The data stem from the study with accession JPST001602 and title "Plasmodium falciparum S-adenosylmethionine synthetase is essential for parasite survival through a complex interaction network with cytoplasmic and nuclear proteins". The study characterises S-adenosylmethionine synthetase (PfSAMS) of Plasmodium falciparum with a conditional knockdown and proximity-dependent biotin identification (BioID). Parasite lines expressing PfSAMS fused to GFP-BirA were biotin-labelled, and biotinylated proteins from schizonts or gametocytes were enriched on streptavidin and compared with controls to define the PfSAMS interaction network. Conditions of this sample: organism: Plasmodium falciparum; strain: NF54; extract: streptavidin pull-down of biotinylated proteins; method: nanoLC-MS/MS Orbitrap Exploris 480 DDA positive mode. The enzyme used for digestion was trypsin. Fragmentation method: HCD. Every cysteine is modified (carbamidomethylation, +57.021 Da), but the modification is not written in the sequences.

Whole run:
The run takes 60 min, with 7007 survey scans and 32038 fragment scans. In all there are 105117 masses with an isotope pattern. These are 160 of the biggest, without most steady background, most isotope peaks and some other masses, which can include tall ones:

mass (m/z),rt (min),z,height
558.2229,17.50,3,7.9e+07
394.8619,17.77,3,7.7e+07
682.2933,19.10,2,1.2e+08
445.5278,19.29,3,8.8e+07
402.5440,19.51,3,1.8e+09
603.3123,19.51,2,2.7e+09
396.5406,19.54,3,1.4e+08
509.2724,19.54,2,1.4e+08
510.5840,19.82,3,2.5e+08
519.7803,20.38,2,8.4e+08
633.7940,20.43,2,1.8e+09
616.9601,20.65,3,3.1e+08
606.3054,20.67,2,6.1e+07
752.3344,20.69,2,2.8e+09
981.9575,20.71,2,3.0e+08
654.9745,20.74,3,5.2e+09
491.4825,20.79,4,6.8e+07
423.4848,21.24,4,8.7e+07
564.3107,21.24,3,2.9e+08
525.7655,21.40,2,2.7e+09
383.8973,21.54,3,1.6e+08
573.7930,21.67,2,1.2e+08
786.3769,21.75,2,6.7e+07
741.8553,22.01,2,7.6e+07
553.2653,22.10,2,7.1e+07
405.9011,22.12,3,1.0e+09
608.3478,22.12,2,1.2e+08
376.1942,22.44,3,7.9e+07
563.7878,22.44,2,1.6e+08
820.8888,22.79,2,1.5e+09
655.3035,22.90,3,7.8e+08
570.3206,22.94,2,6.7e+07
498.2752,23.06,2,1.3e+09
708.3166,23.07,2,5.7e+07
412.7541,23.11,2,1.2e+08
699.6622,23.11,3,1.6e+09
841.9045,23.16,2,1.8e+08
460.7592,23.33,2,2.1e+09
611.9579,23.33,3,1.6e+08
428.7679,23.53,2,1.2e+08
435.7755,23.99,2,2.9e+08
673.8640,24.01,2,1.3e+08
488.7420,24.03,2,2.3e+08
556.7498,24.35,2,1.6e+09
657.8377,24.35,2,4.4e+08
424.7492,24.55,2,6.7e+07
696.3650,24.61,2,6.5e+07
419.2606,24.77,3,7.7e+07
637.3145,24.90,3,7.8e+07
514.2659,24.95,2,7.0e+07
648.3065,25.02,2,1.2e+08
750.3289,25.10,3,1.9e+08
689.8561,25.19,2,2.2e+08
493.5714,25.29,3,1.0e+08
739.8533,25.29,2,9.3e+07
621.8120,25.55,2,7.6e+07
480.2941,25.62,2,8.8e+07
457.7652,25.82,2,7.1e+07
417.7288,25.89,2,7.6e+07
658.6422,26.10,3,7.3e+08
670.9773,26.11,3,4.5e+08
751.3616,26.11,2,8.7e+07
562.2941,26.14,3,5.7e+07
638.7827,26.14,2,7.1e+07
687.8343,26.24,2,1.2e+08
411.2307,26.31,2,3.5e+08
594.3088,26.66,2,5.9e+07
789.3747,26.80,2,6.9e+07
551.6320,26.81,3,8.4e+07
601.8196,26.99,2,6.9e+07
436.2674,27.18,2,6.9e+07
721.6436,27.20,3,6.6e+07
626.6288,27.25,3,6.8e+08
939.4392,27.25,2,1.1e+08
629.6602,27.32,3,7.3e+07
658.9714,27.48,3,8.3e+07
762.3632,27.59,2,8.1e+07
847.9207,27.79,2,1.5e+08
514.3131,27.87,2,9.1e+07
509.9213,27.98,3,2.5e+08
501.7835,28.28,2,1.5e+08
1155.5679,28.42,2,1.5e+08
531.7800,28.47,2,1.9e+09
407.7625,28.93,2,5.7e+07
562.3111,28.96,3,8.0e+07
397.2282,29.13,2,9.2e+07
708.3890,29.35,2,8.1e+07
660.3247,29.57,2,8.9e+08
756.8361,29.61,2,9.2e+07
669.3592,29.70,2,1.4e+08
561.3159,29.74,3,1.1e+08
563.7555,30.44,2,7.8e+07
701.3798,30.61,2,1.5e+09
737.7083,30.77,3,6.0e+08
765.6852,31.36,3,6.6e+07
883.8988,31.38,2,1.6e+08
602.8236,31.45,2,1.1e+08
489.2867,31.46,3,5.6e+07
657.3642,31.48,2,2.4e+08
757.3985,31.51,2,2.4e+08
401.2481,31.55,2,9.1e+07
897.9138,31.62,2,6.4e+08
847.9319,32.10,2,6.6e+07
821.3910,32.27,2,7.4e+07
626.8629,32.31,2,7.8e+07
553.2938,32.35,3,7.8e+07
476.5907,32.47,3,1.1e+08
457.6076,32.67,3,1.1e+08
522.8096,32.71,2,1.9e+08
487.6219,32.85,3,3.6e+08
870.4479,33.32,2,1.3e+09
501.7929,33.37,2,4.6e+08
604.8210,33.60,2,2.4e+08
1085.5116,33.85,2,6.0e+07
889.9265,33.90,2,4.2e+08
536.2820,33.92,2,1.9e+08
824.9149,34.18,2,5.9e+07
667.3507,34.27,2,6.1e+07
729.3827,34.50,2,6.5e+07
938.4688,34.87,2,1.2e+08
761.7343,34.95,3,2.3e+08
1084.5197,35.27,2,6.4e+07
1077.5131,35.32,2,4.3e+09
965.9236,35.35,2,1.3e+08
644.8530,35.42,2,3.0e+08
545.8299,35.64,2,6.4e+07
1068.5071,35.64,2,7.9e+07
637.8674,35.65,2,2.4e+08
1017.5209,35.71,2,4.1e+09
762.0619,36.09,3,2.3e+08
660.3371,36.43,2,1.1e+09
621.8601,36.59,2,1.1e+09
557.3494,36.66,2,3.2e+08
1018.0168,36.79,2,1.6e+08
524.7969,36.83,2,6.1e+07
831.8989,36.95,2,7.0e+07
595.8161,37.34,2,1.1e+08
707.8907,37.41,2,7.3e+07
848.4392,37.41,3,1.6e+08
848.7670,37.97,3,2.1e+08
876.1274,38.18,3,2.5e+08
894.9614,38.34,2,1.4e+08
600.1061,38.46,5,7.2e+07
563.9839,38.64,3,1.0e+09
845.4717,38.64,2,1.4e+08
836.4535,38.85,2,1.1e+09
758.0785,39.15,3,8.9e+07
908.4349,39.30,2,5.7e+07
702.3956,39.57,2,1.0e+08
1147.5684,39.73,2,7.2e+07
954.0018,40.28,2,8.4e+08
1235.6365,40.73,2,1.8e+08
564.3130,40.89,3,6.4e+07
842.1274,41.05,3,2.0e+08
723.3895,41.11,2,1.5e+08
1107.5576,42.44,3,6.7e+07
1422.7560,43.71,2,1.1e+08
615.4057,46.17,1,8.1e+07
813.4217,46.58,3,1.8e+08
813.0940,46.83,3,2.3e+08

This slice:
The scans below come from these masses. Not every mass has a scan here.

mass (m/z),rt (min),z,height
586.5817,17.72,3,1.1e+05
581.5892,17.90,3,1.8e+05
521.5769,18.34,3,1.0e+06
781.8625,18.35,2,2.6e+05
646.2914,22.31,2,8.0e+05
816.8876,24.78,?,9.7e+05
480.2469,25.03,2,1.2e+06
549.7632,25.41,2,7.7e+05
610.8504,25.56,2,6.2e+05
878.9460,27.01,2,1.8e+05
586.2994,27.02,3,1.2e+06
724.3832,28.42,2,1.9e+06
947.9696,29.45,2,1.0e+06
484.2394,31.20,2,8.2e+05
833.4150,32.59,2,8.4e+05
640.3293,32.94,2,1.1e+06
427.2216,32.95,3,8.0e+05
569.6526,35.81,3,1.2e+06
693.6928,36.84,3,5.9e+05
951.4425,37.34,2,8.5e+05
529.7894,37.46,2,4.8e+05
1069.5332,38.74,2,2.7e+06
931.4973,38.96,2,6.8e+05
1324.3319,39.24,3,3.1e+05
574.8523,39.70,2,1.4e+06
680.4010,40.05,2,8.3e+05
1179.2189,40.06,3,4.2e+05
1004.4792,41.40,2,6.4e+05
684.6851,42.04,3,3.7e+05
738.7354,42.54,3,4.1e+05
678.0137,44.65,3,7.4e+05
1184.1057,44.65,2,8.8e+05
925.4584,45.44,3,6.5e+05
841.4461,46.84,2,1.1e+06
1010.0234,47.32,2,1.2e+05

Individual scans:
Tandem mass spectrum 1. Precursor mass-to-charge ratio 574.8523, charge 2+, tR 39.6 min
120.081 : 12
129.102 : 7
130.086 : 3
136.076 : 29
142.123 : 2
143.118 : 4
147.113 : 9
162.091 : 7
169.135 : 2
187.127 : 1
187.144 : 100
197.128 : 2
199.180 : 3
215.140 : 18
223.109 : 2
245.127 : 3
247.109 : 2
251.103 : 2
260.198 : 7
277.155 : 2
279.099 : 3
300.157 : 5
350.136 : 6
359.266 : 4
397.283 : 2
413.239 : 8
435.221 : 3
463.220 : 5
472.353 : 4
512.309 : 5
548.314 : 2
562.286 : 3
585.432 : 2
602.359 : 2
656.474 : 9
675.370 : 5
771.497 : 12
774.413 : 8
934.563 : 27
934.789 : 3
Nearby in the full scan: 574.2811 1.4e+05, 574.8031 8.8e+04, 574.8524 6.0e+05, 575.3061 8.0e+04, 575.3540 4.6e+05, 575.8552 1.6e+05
Peptide: TLYDALLVLK - very high, 99%
Annotation: 129.102 -> y1-H2O+, 130.086 -> y1-NH3+, 136.076 -> Y immonium, 147.113 -> y1+, 187.144 -> a2+, 197.128 -> b2-H2O+, 215.140 -> b2+, 251.103 -> int. YD-CO, 260.198 -> y2+, 277.155 -> int. LY, 279.099 -> int. YD, 300.157 -> int. DAL, 350.136 -> int. YDA, 359.266 -> y3+, 397.283 -> int. ALLV, 413.239 -> int. DALL, 463.220 -> int. LYDA, 472.353 -> y4+, 585.432 -> y5+, 656.474 -> y6+, 771.497 -> y7+, 934.563 -> y8+

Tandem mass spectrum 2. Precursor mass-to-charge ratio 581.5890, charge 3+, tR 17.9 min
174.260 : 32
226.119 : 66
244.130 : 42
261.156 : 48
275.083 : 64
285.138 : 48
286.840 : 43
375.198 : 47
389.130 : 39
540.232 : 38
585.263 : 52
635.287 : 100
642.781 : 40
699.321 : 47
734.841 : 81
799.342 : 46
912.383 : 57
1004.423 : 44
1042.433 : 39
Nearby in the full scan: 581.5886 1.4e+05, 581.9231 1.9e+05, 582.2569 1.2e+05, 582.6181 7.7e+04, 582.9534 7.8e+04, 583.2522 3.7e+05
Peptide: NCALDKENYMENNK - very high, 99%
Annotation: 244.130 -> y2-NH3+, 261.156 -> y2+, 275.083 -> b2+, 375.198 -> y3+, 585.263 -> y9++, 635.287 -> y5+, 642.781 -> y10++, 699.321 -> y11++, 734.841 -> y12++, 912.383 -> y7+

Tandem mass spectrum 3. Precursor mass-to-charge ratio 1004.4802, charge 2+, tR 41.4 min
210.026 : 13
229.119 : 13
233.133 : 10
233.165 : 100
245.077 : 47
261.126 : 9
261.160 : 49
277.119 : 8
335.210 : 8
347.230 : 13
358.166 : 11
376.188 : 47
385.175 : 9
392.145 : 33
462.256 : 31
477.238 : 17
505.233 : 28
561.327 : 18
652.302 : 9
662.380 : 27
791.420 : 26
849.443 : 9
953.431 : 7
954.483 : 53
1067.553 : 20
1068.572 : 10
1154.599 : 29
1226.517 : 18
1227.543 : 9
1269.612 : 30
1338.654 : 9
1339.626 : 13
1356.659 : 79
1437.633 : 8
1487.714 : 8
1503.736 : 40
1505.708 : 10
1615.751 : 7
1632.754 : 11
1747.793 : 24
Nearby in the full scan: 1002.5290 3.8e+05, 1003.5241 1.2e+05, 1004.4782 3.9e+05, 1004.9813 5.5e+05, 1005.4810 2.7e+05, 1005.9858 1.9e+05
Peptide: FLDEFSDSLYETVDSIK - very high, 99%
Annotation: 229.119 -> int. LD, 233.165 -> a2+, 245.077 -> int. DE, 261.160 -> b2+, 277.119 -> int. EF, 347.230 -> y3+, 376.188 -> b3+, 392.145 -> int. DEF, 462.256 -> y4+, 477.238 -> a4+, 505.233 -> b4+, 561.327 -> y5+, 652.302 -> b5+, 662.380 -> y6+, 791.420 -> y7+, 954.483 -> y8+, 1067.553 -> y9+, 1154.599 -> y10+, 1269.612 -> y11+, 1338.654 -> y12-H2O+, 1339.626 -> y12-NH3+, 1356.659 -> y12+, 1503.736 -> y13+, 1615.751 -> y14-NH3+, 1632.754 -> y14+, 1747.793 -> y15+

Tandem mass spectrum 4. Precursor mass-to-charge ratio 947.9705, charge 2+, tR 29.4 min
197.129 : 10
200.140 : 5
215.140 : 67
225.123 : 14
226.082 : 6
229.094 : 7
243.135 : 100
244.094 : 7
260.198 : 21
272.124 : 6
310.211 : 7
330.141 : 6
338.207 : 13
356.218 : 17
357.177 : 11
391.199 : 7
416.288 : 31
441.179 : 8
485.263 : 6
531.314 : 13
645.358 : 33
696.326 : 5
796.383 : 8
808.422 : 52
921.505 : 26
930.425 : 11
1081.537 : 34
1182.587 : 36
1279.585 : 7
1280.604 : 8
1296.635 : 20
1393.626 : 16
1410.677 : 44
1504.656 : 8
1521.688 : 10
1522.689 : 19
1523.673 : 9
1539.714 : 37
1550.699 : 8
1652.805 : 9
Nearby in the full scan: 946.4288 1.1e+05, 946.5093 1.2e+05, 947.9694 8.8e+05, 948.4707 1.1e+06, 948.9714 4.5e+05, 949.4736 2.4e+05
Peptide: ELIENNTCLYNDGVIK - very high, 99%
Annotation: 215.140 -> a2+, 225.123 -> b2-H2O+, 226.082 -> int. EN-H2O, 229.094 -> int. NN, 243.135 -> b2+, 244.094 -> int. EN, 260.198 -> y2+, 272.124 -> int. DGV, 330.141 -> int. NNT, 338.207 -> b3-H2O+, 356.218 -> b3+, 357.177 -> int. IEN, 391.199 -> int. LYN, 416.288 -> y4+, 485.263 -> b4+, 531.314 -> y5+, 645.358 -> y6+, 696.326 -> b6-NH3+, 796.383 -> b7-H2O+, 808.422 -> y7+, 921.505 -> y8+, 1081.537 -> y9+, 1182.587 -> y10+, 1296.635 -> y11+, 1410.677 -> y12+, 1522.689 -> y13-NH3+, 1539.714 -> y13+, 1652.805 -> y14+

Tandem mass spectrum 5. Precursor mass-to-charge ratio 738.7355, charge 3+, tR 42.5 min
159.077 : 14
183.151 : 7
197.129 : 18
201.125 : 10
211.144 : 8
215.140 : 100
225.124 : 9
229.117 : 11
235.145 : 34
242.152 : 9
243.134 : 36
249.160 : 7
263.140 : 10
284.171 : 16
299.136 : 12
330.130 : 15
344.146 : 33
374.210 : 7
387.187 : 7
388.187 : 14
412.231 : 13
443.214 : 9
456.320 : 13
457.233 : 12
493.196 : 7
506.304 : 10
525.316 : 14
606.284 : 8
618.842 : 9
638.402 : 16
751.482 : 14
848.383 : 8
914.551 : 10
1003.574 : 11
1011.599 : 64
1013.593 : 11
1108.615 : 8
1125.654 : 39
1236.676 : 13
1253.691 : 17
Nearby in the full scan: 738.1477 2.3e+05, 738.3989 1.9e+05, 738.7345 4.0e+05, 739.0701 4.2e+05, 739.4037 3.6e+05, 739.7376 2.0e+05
Peptide: EIYVDDLLQNPYLLLQHK - very high, 99%
Annotation: 201.125 -> int. DL-CO, 215.140 -> a2+, 225.124 -> b2-H2O+, 229.117 -> int. DL, 235.145 -> int. YV-CO, 242.152 -> int. LQ, 243.134 -> b2+, 263.140 -> int. YV, 284.171 -> y2+, 330.130 -> int. VDD, 344.146 -> int. DDL, 374.210 -> int. PYL, 388.187 -> b3-H2O+, 412.231 -> y3+, 443.214 -> int. VDDL, 457.233 -> int. DDLL, 493.196 -> int. YVDD, 506.304 -> y8++, 525.316 -> y4+, 618.842 -> y10-NH3++, 638.402 -> y5+, 751.482 -> y6+, 914.551 -> y7+, 1011.599 -> y8+, 1108.615 -> y9-NH3+, 1125.654 -> y9+, 1236.676 -> y10-NH3+, 1253.691 -> y10+

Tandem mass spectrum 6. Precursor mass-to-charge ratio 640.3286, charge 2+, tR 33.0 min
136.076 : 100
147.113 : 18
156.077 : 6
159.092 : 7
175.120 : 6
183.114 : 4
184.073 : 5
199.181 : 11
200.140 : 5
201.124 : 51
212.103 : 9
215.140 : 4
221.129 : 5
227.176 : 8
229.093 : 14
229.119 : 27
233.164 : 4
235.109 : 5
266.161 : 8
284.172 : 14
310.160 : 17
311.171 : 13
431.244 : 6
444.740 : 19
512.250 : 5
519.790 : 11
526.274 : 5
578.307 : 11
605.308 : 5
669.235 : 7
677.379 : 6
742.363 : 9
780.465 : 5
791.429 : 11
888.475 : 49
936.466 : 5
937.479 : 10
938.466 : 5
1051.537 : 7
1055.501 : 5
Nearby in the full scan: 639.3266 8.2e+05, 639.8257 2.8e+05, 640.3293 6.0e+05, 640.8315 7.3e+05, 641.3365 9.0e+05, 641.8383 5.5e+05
Peptide: DLYPNVFFHK - very high, 99%
Annotation: 136.076 -> Y immonium, 147.113 -> y1+, 201.124 -> a2+, 212.103 -> int. PN, 229.119 -> b2+, 266.161 -> y2-H2O+, 284.172 -> y2+, 311.171 -> int. PNV, 431.244 -> y3+, 444.740 -> y7++, 526.274 -> y8++, 578.307 -> y4+, 605.308 -> int. PNVFF, 677.379 -> y5+, 791.429 -> y6+, 888.475 -> y7+, 1051.537 -> y8+

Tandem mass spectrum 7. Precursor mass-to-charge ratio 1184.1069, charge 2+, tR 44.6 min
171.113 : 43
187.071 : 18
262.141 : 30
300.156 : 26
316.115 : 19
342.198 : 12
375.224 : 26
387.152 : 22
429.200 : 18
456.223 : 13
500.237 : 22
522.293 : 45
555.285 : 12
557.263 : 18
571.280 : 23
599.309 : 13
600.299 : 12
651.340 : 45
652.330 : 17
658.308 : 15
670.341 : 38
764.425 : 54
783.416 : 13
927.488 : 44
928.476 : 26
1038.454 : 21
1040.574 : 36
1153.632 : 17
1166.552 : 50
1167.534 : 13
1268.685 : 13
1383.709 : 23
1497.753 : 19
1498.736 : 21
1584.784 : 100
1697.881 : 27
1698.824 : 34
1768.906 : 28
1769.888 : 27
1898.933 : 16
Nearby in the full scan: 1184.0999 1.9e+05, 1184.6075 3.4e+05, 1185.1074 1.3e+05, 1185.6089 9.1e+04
Peptide: AVIGEEALSNDDILYLEFLDK - very high, 99%
Annotation: 171.113 -> b2+, 187.071 -> int. GE, 262.141 -> y2+, 300.156 -> int. IGE, 316.115 -> int. GEE, 375.224 -> y3+, 387.152 -> int. GEEA, 429.200 -> int. IGEE, 522.293 -> y4+, 599.309 -> b6+, 651.340 -> y5+, 652.330 -> b7-H2O+, 670.341 -> b7+, 764.425 -> y6+, 783.416 -> b8+, 927.488 -> y7+, 1040.574 -> y8+, 1268.685 -> y10+, 1383.709 -> y11+, 1497.753 -> y12+, 1584.784 -> y13+, 1697.881 -> y14+, 1768.906 -> y15+

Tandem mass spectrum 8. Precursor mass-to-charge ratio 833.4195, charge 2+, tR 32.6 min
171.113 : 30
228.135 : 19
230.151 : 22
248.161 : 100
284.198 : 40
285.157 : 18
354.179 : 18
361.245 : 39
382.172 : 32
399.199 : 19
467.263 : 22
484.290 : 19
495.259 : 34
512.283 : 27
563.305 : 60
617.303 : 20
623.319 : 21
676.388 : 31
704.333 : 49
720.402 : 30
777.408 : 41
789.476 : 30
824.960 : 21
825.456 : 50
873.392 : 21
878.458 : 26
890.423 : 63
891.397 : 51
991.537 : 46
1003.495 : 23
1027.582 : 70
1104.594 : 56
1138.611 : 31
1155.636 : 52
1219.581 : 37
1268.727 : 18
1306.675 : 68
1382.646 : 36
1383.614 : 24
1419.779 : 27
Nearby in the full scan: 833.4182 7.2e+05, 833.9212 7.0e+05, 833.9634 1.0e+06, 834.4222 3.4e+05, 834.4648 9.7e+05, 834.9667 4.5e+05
Peptide: GLIYDTIWSNNQNK - very high, 99%
Annotation: 171.113 -> b2+, 284.198 -> b3+, 617.303 -> y5+, 704.333 -> y6+, 873.392 -> y7-NH3+, 890.423 -> y7+, 1003.495 -> y8+, 1219.581 -> y10+, 1382.646 -> y11+
Probably mixed in: GGIGNIQHTLISDITK [z=2] - 228.135 -> b3+, 248.161 -> y2+, 285.157 -> b4+, 361.245 -> y3+, 399.199 -> b5+, 512.283 -> b6+, 563.305 -> y5+, 676.388 -> y6+, 777.408 -> b8+, 789.476 -> y7+, 878.458 -> b9+, 991.537 -> b10+, 1027.582 -> y9+, 1155.636 -> y10+, 1268.727 -> y11+, 1306.675 -> b13+

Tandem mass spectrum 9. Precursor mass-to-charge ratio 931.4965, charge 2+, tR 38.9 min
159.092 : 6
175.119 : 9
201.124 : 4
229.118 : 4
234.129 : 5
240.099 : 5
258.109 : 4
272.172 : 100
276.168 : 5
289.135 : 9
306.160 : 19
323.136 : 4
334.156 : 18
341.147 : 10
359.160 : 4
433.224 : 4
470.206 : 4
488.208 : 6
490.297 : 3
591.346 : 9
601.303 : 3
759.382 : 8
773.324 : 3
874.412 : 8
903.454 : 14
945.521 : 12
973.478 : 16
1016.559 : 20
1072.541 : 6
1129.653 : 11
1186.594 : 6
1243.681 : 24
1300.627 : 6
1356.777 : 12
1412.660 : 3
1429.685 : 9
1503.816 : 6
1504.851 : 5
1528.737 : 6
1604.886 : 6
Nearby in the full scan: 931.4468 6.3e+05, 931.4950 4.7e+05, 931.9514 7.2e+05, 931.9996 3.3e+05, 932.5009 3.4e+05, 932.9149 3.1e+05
Peptide: EQTFLNLAK[+226.0776]TTITR - high, 90%
Annotation: 175.119 -> y1+, 240.099 -> b2-H2O+, 258.109 -> b2+, 276.168 -> y2+, 341.147 -> b3-H2O+, 359.160 -> b3+, 488.208 -> b4-H2O+, 490.297 -> y4+, 591.346 -> y5+, 601.303 -> b5-H2O+, 945.521 -> y6+, 1016.559 -> y7+, 1129.653 -> y8+, 1243.681 -> y9+, 1356.777 -> y10+, 1604.886 -> y12+

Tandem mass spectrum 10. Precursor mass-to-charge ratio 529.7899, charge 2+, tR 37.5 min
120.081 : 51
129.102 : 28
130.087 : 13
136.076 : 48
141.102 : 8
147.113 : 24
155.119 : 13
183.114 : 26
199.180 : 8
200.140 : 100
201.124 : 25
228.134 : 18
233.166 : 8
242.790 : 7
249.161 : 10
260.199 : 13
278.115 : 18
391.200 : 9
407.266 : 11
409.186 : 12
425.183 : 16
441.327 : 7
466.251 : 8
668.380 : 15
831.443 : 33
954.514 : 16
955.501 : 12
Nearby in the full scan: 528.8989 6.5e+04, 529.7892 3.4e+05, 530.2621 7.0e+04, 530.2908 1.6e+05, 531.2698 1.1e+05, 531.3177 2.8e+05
Peptide: NLYNFFLK - very high, 99%
Annotation: 120.081 -> F immonium, 129.102 -> y1-H2O+, 130.087 -> y1-NH3+, 136.076 -> Y immonium, 147.113 -> y1+, 200.140 -> a2+, 228.134 -> b2+, 260.199 -> y2+, 278.115 -> int. YN, 391.200 -> b3+, 407.266 -> y3+, 409.186 -> int. NFF, 425.183 -> int. YNF, 668.380 -> y5+, 831.443 -> y6+

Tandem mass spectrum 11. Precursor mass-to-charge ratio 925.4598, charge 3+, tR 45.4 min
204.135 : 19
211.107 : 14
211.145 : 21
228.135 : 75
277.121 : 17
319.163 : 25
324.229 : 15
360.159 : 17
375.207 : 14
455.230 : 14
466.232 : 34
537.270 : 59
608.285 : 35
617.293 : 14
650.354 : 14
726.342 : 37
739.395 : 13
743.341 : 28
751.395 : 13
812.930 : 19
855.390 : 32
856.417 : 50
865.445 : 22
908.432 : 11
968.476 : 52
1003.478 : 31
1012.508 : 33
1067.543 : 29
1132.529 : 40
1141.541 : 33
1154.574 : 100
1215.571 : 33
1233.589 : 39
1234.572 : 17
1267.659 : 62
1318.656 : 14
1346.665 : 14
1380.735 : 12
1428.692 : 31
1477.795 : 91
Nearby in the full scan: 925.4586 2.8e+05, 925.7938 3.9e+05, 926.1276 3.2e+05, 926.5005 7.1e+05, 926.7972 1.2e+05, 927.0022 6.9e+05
Peptide: IDNRDEIFETISSLEFNTIAFDGK - very high, 98%
Annotation: 204.135 -> y2+, 211.107 -> b2-H2O+, 277.121 -> int. FE, 319.163 -> y3+, 466.232 -> y4+, 537.270 -> y5+, 608.285 -> b10-H2O++, 617.293 -> b10++, 650.354 -> y6+, 743.341 -> b6+, 751.395 -> y7+, 812.930 -> y15-H2O++, 856.417 -> b7+, 865.445 -> y8+, 1003.478 -> b8+, 1012.508 -> y9+, 1132.529 -> b9+, 1141.541 -> y10+, 1215.571 -> b10-H2O+, 1233.589 -> b10+, 1346.665 -> b11+, 1428.692 -> y13+

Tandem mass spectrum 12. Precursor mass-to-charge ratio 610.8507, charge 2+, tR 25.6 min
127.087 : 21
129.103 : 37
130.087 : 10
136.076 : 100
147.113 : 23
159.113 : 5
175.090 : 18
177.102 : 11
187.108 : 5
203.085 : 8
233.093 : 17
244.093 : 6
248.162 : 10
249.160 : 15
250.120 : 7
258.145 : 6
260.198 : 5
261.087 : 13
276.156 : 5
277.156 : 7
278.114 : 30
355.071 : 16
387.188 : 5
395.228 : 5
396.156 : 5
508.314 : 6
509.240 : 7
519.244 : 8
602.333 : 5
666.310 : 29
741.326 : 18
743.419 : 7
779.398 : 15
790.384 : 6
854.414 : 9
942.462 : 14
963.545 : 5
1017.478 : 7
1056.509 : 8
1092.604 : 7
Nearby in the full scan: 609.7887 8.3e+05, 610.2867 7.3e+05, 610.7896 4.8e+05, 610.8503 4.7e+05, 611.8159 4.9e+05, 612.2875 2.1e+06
Peptide: KEENVILFTK - very high, 99%
Annotation: 129.103 -> y1-H2O+, 130.087 -> y1-NH3+, 147.113 -> y1+, 248.162 -> y2+, 258.145 -> b2+, 387.188 -> b3+, 395.228 -> y3+, 508.314 -> y4+, 602.333 -> p-NH3++, 963.545 -> y8+, 1092.604 -> y9+

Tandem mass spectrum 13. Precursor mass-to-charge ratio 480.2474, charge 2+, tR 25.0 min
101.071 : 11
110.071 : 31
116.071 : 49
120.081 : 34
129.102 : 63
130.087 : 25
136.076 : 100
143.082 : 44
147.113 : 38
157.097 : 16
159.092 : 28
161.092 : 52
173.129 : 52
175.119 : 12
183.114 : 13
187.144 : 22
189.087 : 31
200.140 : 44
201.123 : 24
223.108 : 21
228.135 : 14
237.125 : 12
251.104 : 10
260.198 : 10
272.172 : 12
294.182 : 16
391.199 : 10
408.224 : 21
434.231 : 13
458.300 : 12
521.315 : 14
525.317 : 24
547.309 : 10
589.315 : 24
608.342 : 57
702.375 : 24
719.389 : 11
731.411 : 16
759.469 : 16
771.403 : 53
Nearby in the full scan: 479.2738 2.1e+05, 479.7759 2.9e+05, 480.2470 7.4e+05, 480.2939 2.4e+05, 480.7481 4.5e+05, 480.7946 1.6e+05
Peptide: STYSLNFK - very high, 99%
Annotation: 120.081 -> F immonium, 129.102 -> y1-H2O+, 130.087 -> y1-NH3+, 136.076 -> Y immonium, 147.113 -> y1+, 161.092 -> a2+, 173.129 -> int. SL-CO, 183.114 -> int. SL-H2O, 189.087 -> b2+, 200.140 -> int. LN-CO, 201.123 -> int. SL, 223.108 -> int. YS-CO, 228.135 -> int. LN, 251.104 -> int. YS, 294.182 -> y2+, 391.199 -> y3-NH3+, 408.224 -> y3+, 608.342 -> y5+, 771.403 -> y6+

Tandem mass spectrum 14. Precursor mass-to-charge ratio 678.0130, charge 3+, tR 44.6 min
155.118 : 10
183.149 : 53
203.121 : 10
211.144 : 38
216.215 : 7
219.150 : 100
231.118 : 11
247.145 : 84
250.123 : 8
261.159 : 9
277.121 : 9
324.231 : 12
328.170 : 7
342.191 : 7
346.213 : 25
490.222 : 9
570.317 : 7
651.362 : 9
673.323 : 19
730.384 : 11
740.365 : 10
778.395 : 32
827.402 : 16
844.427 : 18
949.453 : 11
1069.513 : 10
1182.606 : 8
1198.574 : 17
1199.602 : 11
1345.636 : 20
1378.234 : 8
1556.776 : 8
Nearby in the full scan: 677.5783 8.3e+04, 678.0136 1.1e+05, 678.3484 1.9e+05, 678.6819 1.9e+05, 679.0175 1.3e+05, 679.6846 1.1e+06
Peptide: FVVMPLFEELSHIDNNK - very high, 99%
Annotation: 183.149 -> int. PL-CO, 203.121 -> int. VM-CO, 211.144 -> int. PL, 219.150 -> a2+, 231.118 -> int. VM, 247.145 -> b2+, 261.159 -> y2+, 328.170 -> int. VMP, 346.213 -> b3+, 490.222 -> y4+, 673.323 -> y11++, 740.365 -> y6+, 778.395 -> y13++, 827.402 -> y7+, 1069.513 -> y9+, 1198.574 -> y10+, 1345.636 -> y11+

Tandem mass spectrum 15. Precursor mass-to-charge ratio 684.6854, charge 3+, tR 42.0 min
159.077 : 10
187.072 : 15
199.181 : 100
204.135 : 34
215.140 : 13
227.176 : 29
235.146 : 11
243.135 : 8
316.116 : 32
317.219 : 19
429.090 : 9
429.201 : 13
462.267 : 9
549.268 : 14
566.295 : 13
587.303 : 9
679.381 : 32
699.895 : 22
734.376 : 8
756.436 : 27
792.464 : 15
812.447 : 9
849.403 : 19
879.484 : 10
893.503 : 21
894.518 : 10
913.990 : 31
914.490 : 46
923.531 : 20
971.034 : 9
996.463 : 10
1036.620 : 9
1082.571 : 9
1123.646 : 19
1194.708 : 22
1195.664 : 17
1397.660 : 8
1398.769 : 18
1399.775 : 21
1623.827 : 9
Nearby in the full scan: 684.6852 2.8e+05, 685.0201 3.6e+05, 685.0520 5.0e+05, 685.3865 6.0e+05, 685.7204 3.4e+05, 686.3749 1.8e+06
Peptide: SKEELFDFYTILQQYK - very high, 99%
Annotation: 549.268 -> y4-NH3+, 566.295 -> y4+, 587.303 -> b5+, 679.381 -> y5+, 734.376 -> b6+, 792.464 -> y6+, 849.403 -> b7+, 893.503 -> y7+, 996.463 -> b8+
Probably mixed in: ILGEELGFASLHDLQLLGK [z=3] - 204.135 -> y2+, 227.176 -> b2+, 317.219 -> y3+, 923.531 -> y8+, 1036.620 -> y9+, 1123.646 -> y10+, 1398.769 -> y13+

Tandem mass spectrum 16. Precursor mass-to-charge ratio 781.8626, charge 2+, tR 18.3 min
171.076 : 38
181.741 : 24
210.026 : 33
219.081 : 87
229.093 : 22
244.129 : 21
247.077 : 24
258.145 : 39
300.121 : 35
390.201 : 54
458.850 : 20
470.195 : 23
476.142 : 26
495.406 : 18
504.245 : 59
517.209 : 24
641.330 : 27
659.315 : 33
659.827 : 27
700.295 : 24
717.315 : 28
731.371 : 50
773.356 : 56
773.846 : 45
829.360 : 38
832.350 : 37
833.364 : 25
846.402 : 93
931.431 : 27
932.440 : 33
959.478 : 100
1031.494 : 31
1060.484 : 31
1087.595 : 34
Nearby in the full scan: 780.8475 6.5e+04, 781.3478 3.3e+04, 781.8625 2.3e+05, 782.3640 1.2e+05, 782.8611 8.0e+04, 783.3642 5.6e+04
Peptide: DMNDKIDNINNEK - very high, 99%
Annotation: 219.081 -> a2+, 229.093 -> int. NN, 244.129 -> int. DK, 247.077 -> b2+, 258.145 -> y2-H2O+, 390.201 -> y3+, 476.142 -> b4+, 504.245 -> y4+, 700.295 -> b6-NH3+, 717.315 -> b6+, 731.371 -> y6+, 773.356 -> p-NH3++, 829.360 -> y7-NH3+, 832.350 -> b7+, 846.402 -> y7+, 959.478 -> y8+, 1087.595 -> y9+

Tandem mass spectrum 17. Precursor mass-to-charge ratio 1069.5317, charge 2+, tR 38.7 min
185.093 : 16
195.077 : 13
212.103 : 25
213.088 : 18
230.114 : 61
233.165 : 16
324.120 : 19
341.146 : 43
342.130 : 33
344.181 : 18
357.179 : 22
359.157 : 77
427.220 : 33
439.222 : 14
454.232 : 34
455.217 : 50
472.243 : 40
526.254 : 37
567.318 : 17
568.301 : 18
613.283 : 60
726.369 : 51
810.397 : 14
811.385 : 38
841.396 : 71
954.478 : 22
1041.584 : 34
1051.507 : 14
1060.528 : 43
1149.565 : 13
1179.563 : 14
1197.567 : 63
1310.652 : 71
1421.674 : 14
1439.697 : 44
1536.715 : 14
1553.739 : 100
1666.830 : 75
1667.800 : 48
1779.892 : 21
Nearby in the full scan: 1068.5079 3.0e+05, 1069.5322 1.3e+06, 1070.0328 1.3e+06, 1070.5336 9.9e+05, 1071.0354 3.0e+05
Peptide: QTEILNELENIDLSSYEK - very high, 99%
Annotation: 212.103 -> b2-H2O+, 213.088 -> b2-NH3+, 230.114 -> b2+, 341.146 -> b3-H2O+, 342.130 -> b3-NH3+, 344.181 -> int. TEI, 357.179 -> int. LNE, 359.157 -> b3+, 439.222 -> y3+, 454.232 -> b4-H2O+, 455.217 -> b4-NH3+, 472.243 -> b4+, 526.254 -> y4+, 567.318 -> b5-H2O+, 568.301 -> b5-NH3+, 613.283 -> y5+, 726.369 -> y6+, 810.397 -> b7-H2O+, 811.385 -> b7-NH3+, 841.396 -> y7+, 954.478 -> y8+, 1051.507 -> y9-NH3+, 1060.528 -> p-H2O++, 1179.563 -> y10-H2O+, 1197.567 -> y10+, 1310.652 -> y11+, 1421.674 -> y12-H2O+, 1439.697 -> y12+, 1536.715 -> y13-NH3+, 1553.739 -> y13+, 1666.830 -> y14+, 1779.892 -> y15+

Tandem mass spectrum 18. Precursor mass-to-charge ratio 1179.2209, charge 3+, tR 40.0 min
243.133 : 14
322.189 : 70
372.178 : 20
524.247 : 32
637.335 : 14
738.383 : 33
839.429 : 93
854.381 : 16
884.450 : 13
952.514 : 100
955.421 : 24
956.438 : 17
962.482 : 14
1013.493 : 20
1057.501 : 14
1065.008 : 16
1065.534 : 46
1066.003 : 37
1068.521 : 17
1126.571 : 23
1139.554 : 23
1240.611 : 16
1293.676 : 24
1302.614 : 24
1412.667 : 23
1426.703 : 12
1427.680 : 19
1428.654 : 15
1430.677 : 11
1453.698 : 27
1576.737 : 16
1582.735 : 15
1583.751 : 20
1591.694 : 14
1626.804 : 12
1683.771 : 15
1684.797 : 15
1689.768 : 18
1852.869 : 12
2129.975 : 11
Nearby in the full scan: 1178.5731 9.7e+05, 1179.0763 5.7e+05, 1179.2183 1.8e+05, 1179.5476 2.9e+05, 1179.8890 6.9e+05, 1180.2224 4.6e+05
Peptide: IEEIYVHEINGDYNYTECNNIITTLSDFR - very high, 99%
Annotation: 243.133 -> b2+, 322.189 -> y2+, 372.178 -> b3+, 524.247 -> y4+, 637.335 -> y5+, 738.383 -> y6+, 839.429 -> y7+, 884.450 -> b7+, 952.514 -> y8+, 1013.493 -> b8+, 1126.571 -> b9+, 1240.611 -> b10+, 1293.676 -> y11+, 1412.667 -> b12+, 1453.698 -> y12+, 1582.735 -> y13+, 1583.751 -> y13+ 13C, 1683.771 -> y14+, 1689.768 -> b14+, 1852.869 -> b15+

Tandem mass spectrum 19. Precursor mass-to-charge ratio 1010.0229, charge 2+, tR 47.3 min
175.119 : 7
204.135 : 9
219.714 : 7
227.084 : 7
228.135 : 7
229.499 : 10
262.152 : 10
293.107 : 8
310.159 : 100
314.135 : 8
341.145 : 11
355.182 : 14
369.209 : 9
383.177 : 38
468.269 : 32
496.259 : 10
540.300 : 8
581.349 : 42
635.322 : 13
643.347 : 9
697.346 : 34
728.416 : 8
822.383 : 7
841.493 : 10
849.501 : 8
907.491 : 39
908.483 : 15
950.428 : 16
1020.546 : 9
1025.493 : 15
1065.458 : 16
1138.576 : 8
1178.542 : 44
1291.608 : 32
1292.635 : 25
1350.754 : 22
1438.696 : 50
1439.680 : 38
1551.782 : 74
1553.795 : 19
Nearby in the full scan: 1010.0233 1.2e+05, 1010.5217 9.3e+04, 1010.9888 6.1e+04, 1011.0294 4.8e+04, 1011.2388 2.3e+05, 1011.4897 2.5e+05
Peptide: LK[+226.0776]LFILDEADEMLSR - high, 90%
Annotation: 175.119 -> y1+, 262.152 -> y2+, 468.269 -> b2+, 581.349 -> b3+, 635.322 -> y5+, 728.416 -> b4+, 841.493 -> b5+, 950.428 -> y8+, 1065.458 -> y9+, 1178.542 -> y10+, 1438.696 -> y12+, 1551.782 -> y13+

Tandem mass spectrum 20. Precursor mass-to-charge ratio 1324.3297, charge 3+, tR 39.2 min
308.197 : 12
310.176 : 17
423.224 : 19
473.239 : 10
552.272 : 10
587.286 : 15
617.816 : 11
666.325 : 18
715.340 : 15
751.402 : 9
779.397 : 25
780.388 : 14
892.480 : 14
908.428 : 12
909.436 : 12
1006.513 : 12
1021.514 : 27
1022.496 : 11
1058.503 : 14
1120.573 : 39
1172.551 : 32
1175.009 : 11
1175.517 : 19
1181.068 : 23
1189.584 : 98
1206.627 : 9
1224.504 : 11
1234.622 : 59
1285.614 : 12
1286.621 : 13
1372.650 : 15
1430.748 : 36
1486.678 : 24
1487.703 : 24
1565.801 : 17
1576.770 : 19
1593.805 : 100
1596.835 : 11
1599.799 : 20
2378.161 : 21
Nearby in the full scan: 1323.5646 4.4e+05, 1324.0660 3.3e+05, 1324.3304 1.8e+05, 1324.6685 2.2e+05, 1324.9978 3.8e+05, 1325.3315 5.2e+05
Peptide: ILNNDSNHLVNPVYPPLDENLLNSLNNTQQNYYK - high, 90%
Annotation: 308.197 -> int. PPL, 310.176 -> y2+, 423.224 -> int. PPLD, 473.239 -> y3+, 552.272 -> b5-H2O+, 587.286 -> y4+, 617.816 -> b11++, 715.340 -> y5+, 908.428 -> b8+, 909.436 -> b8+ 13C, 1021.514 -> b9+, 1058.503 -> y8+, 1120.573 -> b10+, 1172.551 -> y9+, 1181.068 -> y20-NH3++, 1189.584 -> y20++, 1206.627 -> a11+, 1234.622 -> b11+, 1285.614 -> y10+, 1286.621 -> y10+ 13C, 1372.650 -> y11+, 1430.748 -> b13+, 1486.678 -> y12+, 1565.801 -> a14+, 1576.770 -> b14-NH3+, 1593.805 -> b14+, 1599.799 -> y13+, 2378.161 -> y20+

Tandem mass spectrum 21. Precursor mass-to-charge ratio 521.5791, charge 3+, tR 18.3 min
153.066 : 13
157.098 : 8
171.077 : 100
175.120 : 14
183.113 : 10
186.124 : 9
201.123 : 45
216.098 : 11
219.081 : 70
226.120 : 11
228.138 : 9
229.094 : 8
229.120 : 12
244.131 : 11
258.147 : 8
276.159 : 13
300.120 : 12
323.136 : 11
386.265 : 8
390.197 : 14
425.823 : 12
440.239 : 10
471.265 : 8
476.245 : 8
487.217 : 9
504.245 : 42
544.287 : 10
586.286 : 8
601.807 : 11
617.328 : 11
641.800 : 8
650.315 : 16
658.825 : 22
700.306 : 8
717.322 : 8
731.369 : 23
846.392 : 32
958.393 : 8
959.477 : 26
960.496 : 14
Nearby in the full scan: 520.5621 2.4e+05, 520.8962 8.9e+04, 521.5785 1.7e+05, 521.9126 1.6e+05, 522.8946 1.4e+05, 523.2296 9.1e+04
The same neutral mass as scan 16, at another charge and at about the same time. Shared peaks include that scan's b6+, y3+, y4+, y6+, y7+ and y8+.
Peptide: DMNDKIDNINNEK - very high, 99%
Annotation: 201.123 -> int. ID-CO, 219.081 -> a2+, 229.094 -> int. NN, 229.120 -> int. ID, 244.131 -> int. DK, 258.147 -> y2-H2O+, 276.159 -> y2+, 390.197 -> y3+, 487.217 -> y4-NH3+, 504.245 -> y4+, 544.287 -> y9++, 601.807 -> y10++, 617.328 -> y5+, 650.315 -> y11-NH3++, 658.825 -> y11++, 700.306 -> b6-NH3+, 717.322 -> b6+, 731.369 -> y6+, 846.392 -> y7+, 959.477 -> y8+

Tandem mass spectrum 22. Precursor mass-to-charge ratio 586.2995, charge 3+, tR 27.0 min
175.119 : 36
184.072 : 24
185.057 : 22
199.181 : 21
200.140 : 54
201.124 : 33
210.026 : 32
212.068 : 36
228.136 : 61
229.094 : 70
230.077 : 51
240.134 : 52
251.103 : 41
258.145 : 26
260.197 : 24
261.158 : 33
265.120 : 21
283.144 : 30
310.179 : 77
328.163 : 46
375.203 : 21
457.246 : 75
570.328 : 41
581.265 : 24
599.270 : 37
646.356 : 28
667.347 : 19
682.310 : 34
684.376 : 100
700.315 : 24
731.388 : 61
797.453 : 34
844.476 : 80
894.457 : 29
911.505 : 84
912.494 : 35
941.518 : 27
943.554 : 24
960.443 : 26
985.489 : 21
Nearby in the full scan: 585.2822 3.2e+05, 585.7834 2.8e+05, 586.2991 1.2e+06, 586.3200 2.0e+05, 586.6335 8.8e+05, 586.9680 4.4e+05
Peptide: EKTEETQNLNLFYK - very high, 99%
Annotation: 240.134 -> b2-H2O+, 258.145 -> b2+, 310.179 -> y2+, 375.203 -> int. NLF, 457.246 -> y3+, 570.328 -> y4+, 599.270 -> b5-H2O+, 667.347 -> y5-NH3+, 684.376 -> y5+, 700.315 -> b6-H2O+, 797.453 -> y6+, 894.457 -> y7-NH3+, 911.505 -> y7+, 960.443 -> b8+

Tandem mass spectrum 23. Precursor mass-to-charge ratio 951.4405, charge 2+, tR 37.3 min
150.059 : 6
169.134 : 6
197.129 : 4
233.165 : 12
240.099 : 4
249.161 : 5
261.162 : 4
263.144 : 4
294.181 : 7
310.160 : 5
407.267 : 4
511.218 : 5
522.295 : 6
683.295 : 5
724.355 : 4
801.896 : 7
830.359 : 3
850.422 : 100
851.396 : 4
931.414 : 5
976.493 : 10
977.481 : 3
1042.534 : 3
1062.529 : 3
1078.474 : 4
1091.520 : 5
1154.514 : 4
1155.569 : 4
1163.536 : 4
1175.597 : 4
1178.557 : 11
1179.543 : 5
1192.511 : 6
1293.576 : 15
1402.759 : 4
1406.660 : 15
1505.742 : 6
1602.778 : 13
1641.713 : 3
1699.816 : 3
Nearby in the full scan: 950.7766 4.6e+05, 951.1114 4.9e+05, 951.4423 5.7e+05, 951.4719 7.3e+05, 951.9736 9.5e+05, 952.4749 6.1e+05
Peptide: FISNTFNFTFYEDEK - high, 90%
Annotation: 233.165 -> a2+, 261.162 -> b2+, 683.295 -> y5+, 830.359 -> y6+, 931.414 -> y7+, 1078.474 -> y8+, 1192.511 -> y9+, 1641.713 -> y13+

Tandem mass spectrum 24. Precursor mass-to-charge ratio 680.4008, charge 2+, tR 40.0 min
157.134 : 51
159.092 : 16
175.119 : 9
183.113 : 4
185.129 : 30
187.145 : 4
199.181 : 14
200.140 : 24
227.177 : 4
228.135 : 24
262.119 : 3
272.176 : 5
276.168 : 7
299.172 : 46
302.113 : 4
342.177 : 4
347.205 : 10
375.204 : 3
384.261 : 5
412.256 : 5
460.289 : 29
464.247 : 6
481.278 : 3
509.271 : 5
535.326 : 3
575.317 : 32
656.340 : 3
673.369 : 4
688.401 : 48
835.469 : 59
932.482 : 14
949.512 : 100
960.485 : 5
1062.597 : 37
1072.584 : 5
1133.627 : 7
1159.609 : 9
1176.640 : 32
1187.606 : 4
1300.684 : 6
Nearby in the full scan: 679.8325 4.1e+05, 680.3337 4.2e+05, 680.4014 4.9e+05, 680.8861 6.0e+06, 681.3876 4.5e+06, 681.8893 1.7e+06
Peptide: IIEENIIAVFAK - low, 60%; anything else - low, 40%
Annotation: 199.181 -> a2+, 200.140 -> y2-H2O+, 227.177 -> b2+, 535.326 -> y5+, 1133.627 -> y10+
Probably mixed in: ALNLNFIDLATR [z=2] - 175.119 -> y1+, 185.129 -> b2+, 276.168 -> y2+, 299.172 -> b3+, 347.205 -> y3+, 412.256 -> b4+, 460.289 -> y4+, 575.317 -> y5+, 673.369 -> b6+, 688.401 -> y6+, 835.469 -> y7+, 949.512 -> y8+, 1062.597 -> y9+, 1176.640 -> y10+

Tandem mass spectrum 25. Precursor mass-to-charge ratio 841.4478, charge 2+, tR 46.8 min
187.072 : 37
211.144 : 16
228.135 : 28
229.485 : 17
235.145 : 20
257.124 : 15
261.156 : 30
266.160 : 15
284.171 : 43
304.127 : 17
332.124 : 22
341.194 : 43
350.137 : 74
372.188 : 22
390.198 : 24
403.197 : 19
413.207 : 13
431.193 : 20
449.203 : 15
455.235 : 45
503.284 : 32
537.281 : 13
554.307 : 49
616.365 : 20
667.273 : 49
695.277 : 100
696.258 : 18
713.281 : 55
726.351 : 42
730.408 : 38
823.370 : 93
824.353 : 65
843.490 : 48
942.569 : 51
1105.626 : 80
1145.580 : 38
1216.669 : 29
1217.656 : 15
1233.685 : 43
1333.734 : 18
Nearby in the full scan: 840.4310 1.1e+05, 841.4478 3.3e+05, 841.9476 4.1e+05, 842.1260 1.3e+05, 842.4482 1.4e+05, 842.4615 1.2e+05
Peptide: EGYVQYVLNLLENK - very high, 99%
Annotation: 187.072 -> b2+, 228.135 -> int. VQ, 261.156 -> y2+, 332.124 -> b3-H2O+, 350.137 -> b3+, 372.188 -> y3-H2O+, 390.198 -> y3+, 431.193 -> b4-H2O+, 449.203 -> b4+, 503.284 -> y4+, 616.365 -> y5+, 730.408 -> y6+, 843.490 -> y7+, 942.569 -> y8+, 1105.626 -> y9+, 1216.669 -> y10-NH3+, 1233.685 -> y10+

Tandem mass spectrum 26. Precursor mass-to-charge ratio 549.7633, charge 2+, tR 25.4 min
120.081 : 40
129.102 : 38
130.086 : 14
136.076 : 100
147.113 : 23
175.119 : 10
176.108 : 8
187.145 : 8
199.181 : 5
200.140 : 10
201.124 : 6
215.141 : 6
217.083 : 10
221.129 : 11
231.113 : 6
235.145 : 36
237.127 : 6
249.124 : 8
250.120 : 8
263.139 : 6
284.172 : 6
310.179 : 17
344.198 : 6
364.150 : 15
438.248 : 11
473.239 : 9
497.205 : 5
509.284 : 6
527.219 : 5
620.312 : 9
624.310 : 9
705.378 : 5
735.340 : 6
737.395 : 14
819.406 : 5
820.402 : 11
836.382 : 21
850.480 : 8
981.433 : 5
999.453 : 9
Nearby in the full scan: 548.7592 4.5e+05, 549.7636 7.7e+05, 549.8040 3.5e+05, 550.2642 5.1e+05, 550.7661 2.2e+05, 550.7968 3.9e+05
Peptide: VYTDFYYK - very high, 99%
Annotation: 120.081 -> F immonium, 129.102 -> y1-H2O+, 130.086 -> y1-NH3+, 136.076 -> Y immonium, 147.113 -> y1+, 217.083 -> int. TD, 235.145 -> a2+, 263.139 -> b2+, 310.179 -> y2+, 364.150 -> int. TDF, 473.239 -> y3+, 527.219 -> int. YTDF, 620.312 -> y4+, 735.340 -> y5+, 836.382 -> y6+, 981.433 -> y7-H2O+, 999.453 -> y7+
Probably mixed in: FTILDAPGHK [z=2] - 249.124 -> b2+, 284.172 -> y2+, 438.248 -> y4+, 509.284 -> y5+, 624.310 -> y6+, 737.395 -> y7+, 850.480 -> y8+

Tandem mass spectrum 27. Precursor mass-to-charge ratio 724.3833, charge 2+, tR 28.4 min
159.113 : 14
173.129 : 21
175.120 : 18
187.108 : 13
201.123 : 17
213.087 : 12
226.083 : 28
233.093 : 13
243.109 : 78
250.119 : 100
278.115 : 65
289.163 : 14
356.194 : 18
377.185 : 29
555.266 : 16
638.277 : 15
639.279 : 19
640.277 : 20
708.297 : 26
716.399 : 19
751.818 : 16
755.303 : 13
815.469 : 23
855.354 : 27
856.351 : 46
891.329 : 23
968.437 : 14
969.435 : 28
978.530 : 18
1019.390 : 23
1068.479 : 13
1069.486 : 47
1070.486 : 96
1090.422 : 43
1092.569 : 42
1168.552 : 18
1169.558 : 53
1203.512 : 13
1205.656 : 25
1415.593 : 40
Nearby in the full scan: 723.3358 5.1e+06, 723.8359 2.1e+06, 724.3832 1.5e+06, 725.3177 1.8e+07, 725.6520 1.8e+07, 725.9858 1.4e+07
Peptide: NQINYVDNNLLK - high, 90%
Annotation: 226.083 -> b2-NH3+, 243.109 -> b2+, 356.194 -> b3+, 377.185 -> int. NYV, 716.399 -> y6+, 815.469 -> y7+, 978.530 -> y8+, 1092.569 -> y9+, 1205.656 -> y10+

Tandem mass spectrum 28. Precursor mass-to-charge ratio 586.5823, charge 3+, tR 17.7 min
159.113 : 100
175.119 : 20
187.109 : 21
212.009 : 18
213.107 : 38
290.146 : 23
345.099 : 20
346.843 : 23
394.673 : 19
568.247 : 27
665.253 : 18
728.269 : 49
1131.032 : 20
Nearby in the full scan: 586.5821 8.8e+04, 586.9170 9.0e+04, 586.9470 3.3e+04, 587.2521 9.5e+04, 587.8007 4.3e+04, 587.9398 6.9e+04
Peptide: SVDQKEDDLCYDDR - high, 90%
Annotation: 159.113 -> a2+, 175.119 -> y1+, 187.109 -> b2+, 290.146 -> y2+, 568.247 -> y4+, 728.269 -> y5+

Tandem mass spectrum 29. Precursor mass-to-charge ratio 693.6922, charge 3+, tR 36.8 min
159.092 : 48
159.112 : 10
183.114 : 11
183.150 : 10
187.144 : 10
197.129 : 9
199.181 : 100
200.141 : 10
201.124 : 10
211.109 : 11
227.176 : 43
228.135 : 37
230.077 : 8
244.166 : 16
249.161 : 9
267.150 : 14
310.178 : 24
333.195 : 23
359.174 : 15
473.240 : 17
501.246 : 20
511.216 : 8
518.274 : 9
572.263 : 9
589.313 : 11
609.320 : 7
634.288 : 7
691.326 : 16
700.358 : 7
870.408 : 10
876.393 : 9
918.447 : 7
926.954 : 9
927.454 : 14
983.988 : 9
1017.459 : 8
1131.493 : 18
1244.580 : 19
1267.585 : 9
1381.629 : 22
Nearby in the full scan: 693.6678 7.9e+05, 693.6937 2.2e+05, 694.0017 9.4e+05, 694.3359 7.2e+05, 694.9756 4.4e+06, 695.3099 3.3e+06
Peptide: LLLNMIHLNSDDNIYYK - very high, 99%
Annotation: 199.181 -> a2+, 200.141 -> int. LN-CO, 227.176 -> b2+, 228.135 -> int. LN, 230.077 -> int. DN, 310.178 -> y2+, 359.174 -> int. LNM, 473.240 -> y3+, 691.326 -> y11++, 700.358 -> y5+, 870.408 -> y14++, 918.447 -> y15-NH3++, 926.954 -> y15++, 927.454 -> y15++ 13C, 1017.459 -> y8+, 1131.493 -> y9+, 1244.580 -> y10+, 1381.629 -> y11+

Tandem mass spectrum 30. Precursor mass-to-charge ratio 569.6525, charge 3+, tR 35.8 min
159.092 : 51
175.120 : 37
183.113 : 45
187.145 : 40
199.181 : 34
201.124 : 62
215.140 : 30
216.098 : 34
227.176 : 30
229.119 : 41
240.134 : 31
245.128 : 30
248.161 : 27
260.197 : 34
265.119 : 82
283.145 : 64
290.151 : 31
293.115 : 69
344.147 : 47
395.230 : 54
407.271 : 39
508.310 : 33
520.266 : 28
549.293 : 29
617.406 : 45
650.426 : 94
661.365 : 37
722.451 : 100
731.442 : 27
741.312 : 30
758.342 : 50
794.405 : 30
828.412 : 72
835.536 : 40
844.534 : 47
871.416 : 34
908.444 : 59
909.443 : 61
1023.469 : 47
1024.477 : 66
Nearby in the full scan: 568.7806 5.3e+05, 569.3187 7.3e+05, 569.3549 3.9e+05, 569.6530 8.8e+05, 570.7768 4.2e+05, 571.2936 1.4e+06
Peptide: NEEKEQIITILFTK with an M+1 precursor - high, 90%
Annotation: 216.098 -> a2+, 248.161 -> y2+, 395.230 -> y3+, 508.310 -> y4+, 722.451 -> y6+, 741.312 -> b6-NH3+, 758.342 -> b6+, 835.536 -> y7+, 871.416 -> b7+

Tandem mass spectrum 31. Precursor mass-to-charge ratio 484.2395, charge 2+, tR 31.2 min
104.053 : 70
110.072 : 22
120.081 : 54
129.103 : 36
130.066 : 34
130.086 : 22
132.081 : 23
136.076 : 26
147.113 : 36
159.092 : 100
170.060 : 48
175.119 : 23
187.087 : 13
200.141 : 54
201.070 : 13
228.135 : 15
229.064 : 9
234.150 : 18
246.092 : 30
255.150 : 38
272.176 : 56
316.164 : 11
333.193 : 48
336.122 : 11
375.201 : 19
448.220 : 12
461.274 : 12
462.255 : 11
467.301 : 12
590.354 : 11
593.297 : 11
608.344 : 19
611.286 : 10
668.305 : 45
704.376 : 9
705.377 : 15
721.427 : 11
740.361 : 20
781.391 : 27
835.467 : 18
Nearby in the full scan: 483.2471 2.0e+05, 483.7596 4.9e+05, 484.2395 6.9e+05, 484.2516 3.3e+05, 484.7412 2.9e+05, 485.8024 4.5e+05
Peptide: WLGYDWK - very high, 99%
Annotation: 129.103 -> y1-H2O+, 130.086 -> y1-NH3+, 136.076 -> Y immonium, 147.113 -> y1+, 159.092 -> W immonium, 272.176 -> a2+, 316.164 -> y2-NH3+, 333.193 -> y2+, 336.122 -> int. GYD, 448.220 -> y3+, 611.286 -> y4+, 668.305 -> y5+, 781.391 -> y6+
Probably mixed in: MNLFNISK [z=2] - 246.092 -> b2+, 461.274 -> y4+, 608.344 -> y5+, 721.427 -> y6+, 835.467 -> y7+

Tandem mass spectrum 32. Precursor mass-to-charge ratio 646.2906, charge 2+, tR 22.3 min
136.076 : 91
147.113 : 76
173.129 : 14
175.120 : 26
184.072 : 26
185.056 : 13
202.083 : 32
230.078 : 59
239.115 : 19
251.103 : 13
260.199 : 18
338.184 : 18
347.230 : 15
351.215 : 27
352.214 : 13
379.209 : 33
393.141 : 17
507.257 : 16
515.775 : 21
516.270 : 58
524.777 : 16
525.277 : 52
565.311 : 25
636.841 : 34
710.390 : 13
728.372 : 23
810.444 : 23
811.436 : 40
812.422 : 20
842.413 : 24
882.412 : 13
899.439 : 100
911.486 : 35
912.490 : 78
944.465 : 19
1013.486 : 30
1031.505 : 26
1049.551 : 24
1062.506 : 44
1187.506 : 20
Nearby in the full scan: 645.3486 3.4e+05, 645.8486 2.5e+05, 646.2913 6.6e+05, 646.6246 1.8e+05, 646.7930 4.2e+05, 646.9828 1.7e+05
Peptide: NDYGNYNIYR - very high, 99%
Annotation: 136.076 -> Y immonium, 175.120 -> y1+, 202.083 -> a2+, 230.078 -> b2+, 338.184 -> y2+, 393.141 -> b3+, 565.311 -> y4+, 728.372 -> y5+, 842.413 -> y6+, 882.412 -> y7-NH3+, 899.439 -> y7+, 1062.506 -> y8+

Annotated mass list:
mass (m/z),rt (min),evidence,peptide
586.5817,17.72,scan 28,SVDQKEDDLCYDDR
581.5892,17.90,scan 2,NCALDKENYMENNK
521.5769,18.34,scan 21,DMNDKIDNINNEK
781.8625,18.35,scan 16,DMNDKIDNINNEK
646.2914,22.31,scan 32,NDYGNYNIYR
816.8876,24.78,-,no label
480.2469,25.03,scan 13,STYSLNFK
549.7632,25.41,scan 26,VYTDFYYK
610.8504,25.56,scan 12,KEENVILFTK
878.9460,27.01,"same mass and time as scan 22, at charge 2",EKTEETQNLNLFYK
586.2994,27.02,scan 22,EKTEETQNLNLFYK
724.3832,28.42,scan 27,NQINYVDNNLLK
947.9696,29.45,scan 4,ELIENNTCLYNDGVIK
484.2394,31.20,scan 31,WLGYDWK
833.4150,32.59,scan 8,GLIYDTIWSNNQNK
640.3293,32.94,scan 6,DLYPNVFFHK
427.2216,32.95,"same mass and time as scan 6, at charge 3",DLYPNVFFHK
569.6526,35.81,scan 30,NEEKEQIITILFTK with an M+1 precursor
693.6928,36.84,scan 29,LLLNMIHLNSDDNIYYK
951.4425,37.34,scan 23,FISNTFNFTFYEDEK
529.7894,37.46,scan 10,NLYNFFLK
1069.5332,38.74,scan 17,QTEILNELENIDLSSYEK
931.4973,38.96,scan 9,EQTFLNLAK[+226.0776]TTITR
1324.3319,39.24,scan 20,ILNNDSNHLVNPVYPPLDENLLNSLNNTQQNYYK
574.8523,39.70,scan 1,TLYDALLVLK
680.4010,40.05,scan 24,IIEENIIAVFAK (uncertain)
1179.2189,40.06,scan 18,IEEIYVHEINGDYNYTECNNIITTLSDFR
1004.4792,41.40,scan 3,FLDEFSDSLYETVDSIK
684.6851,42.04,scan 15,SKEELFDFYTILQQYK
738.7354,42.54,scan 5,EIYVDDLLQNPYLLLQHK
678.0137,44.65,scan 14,FVVMPLFEELSHIDNNK
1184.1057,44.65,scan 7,AVIGEEALSNDDILYLEFLDK
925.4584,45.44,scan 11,IDNRDEIFETISSLEFNTIAFDGK
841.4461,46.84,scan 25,EGYVQYVLNLLENK
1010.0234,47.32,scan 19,LK[+226.0776]LFILDEADEMLSR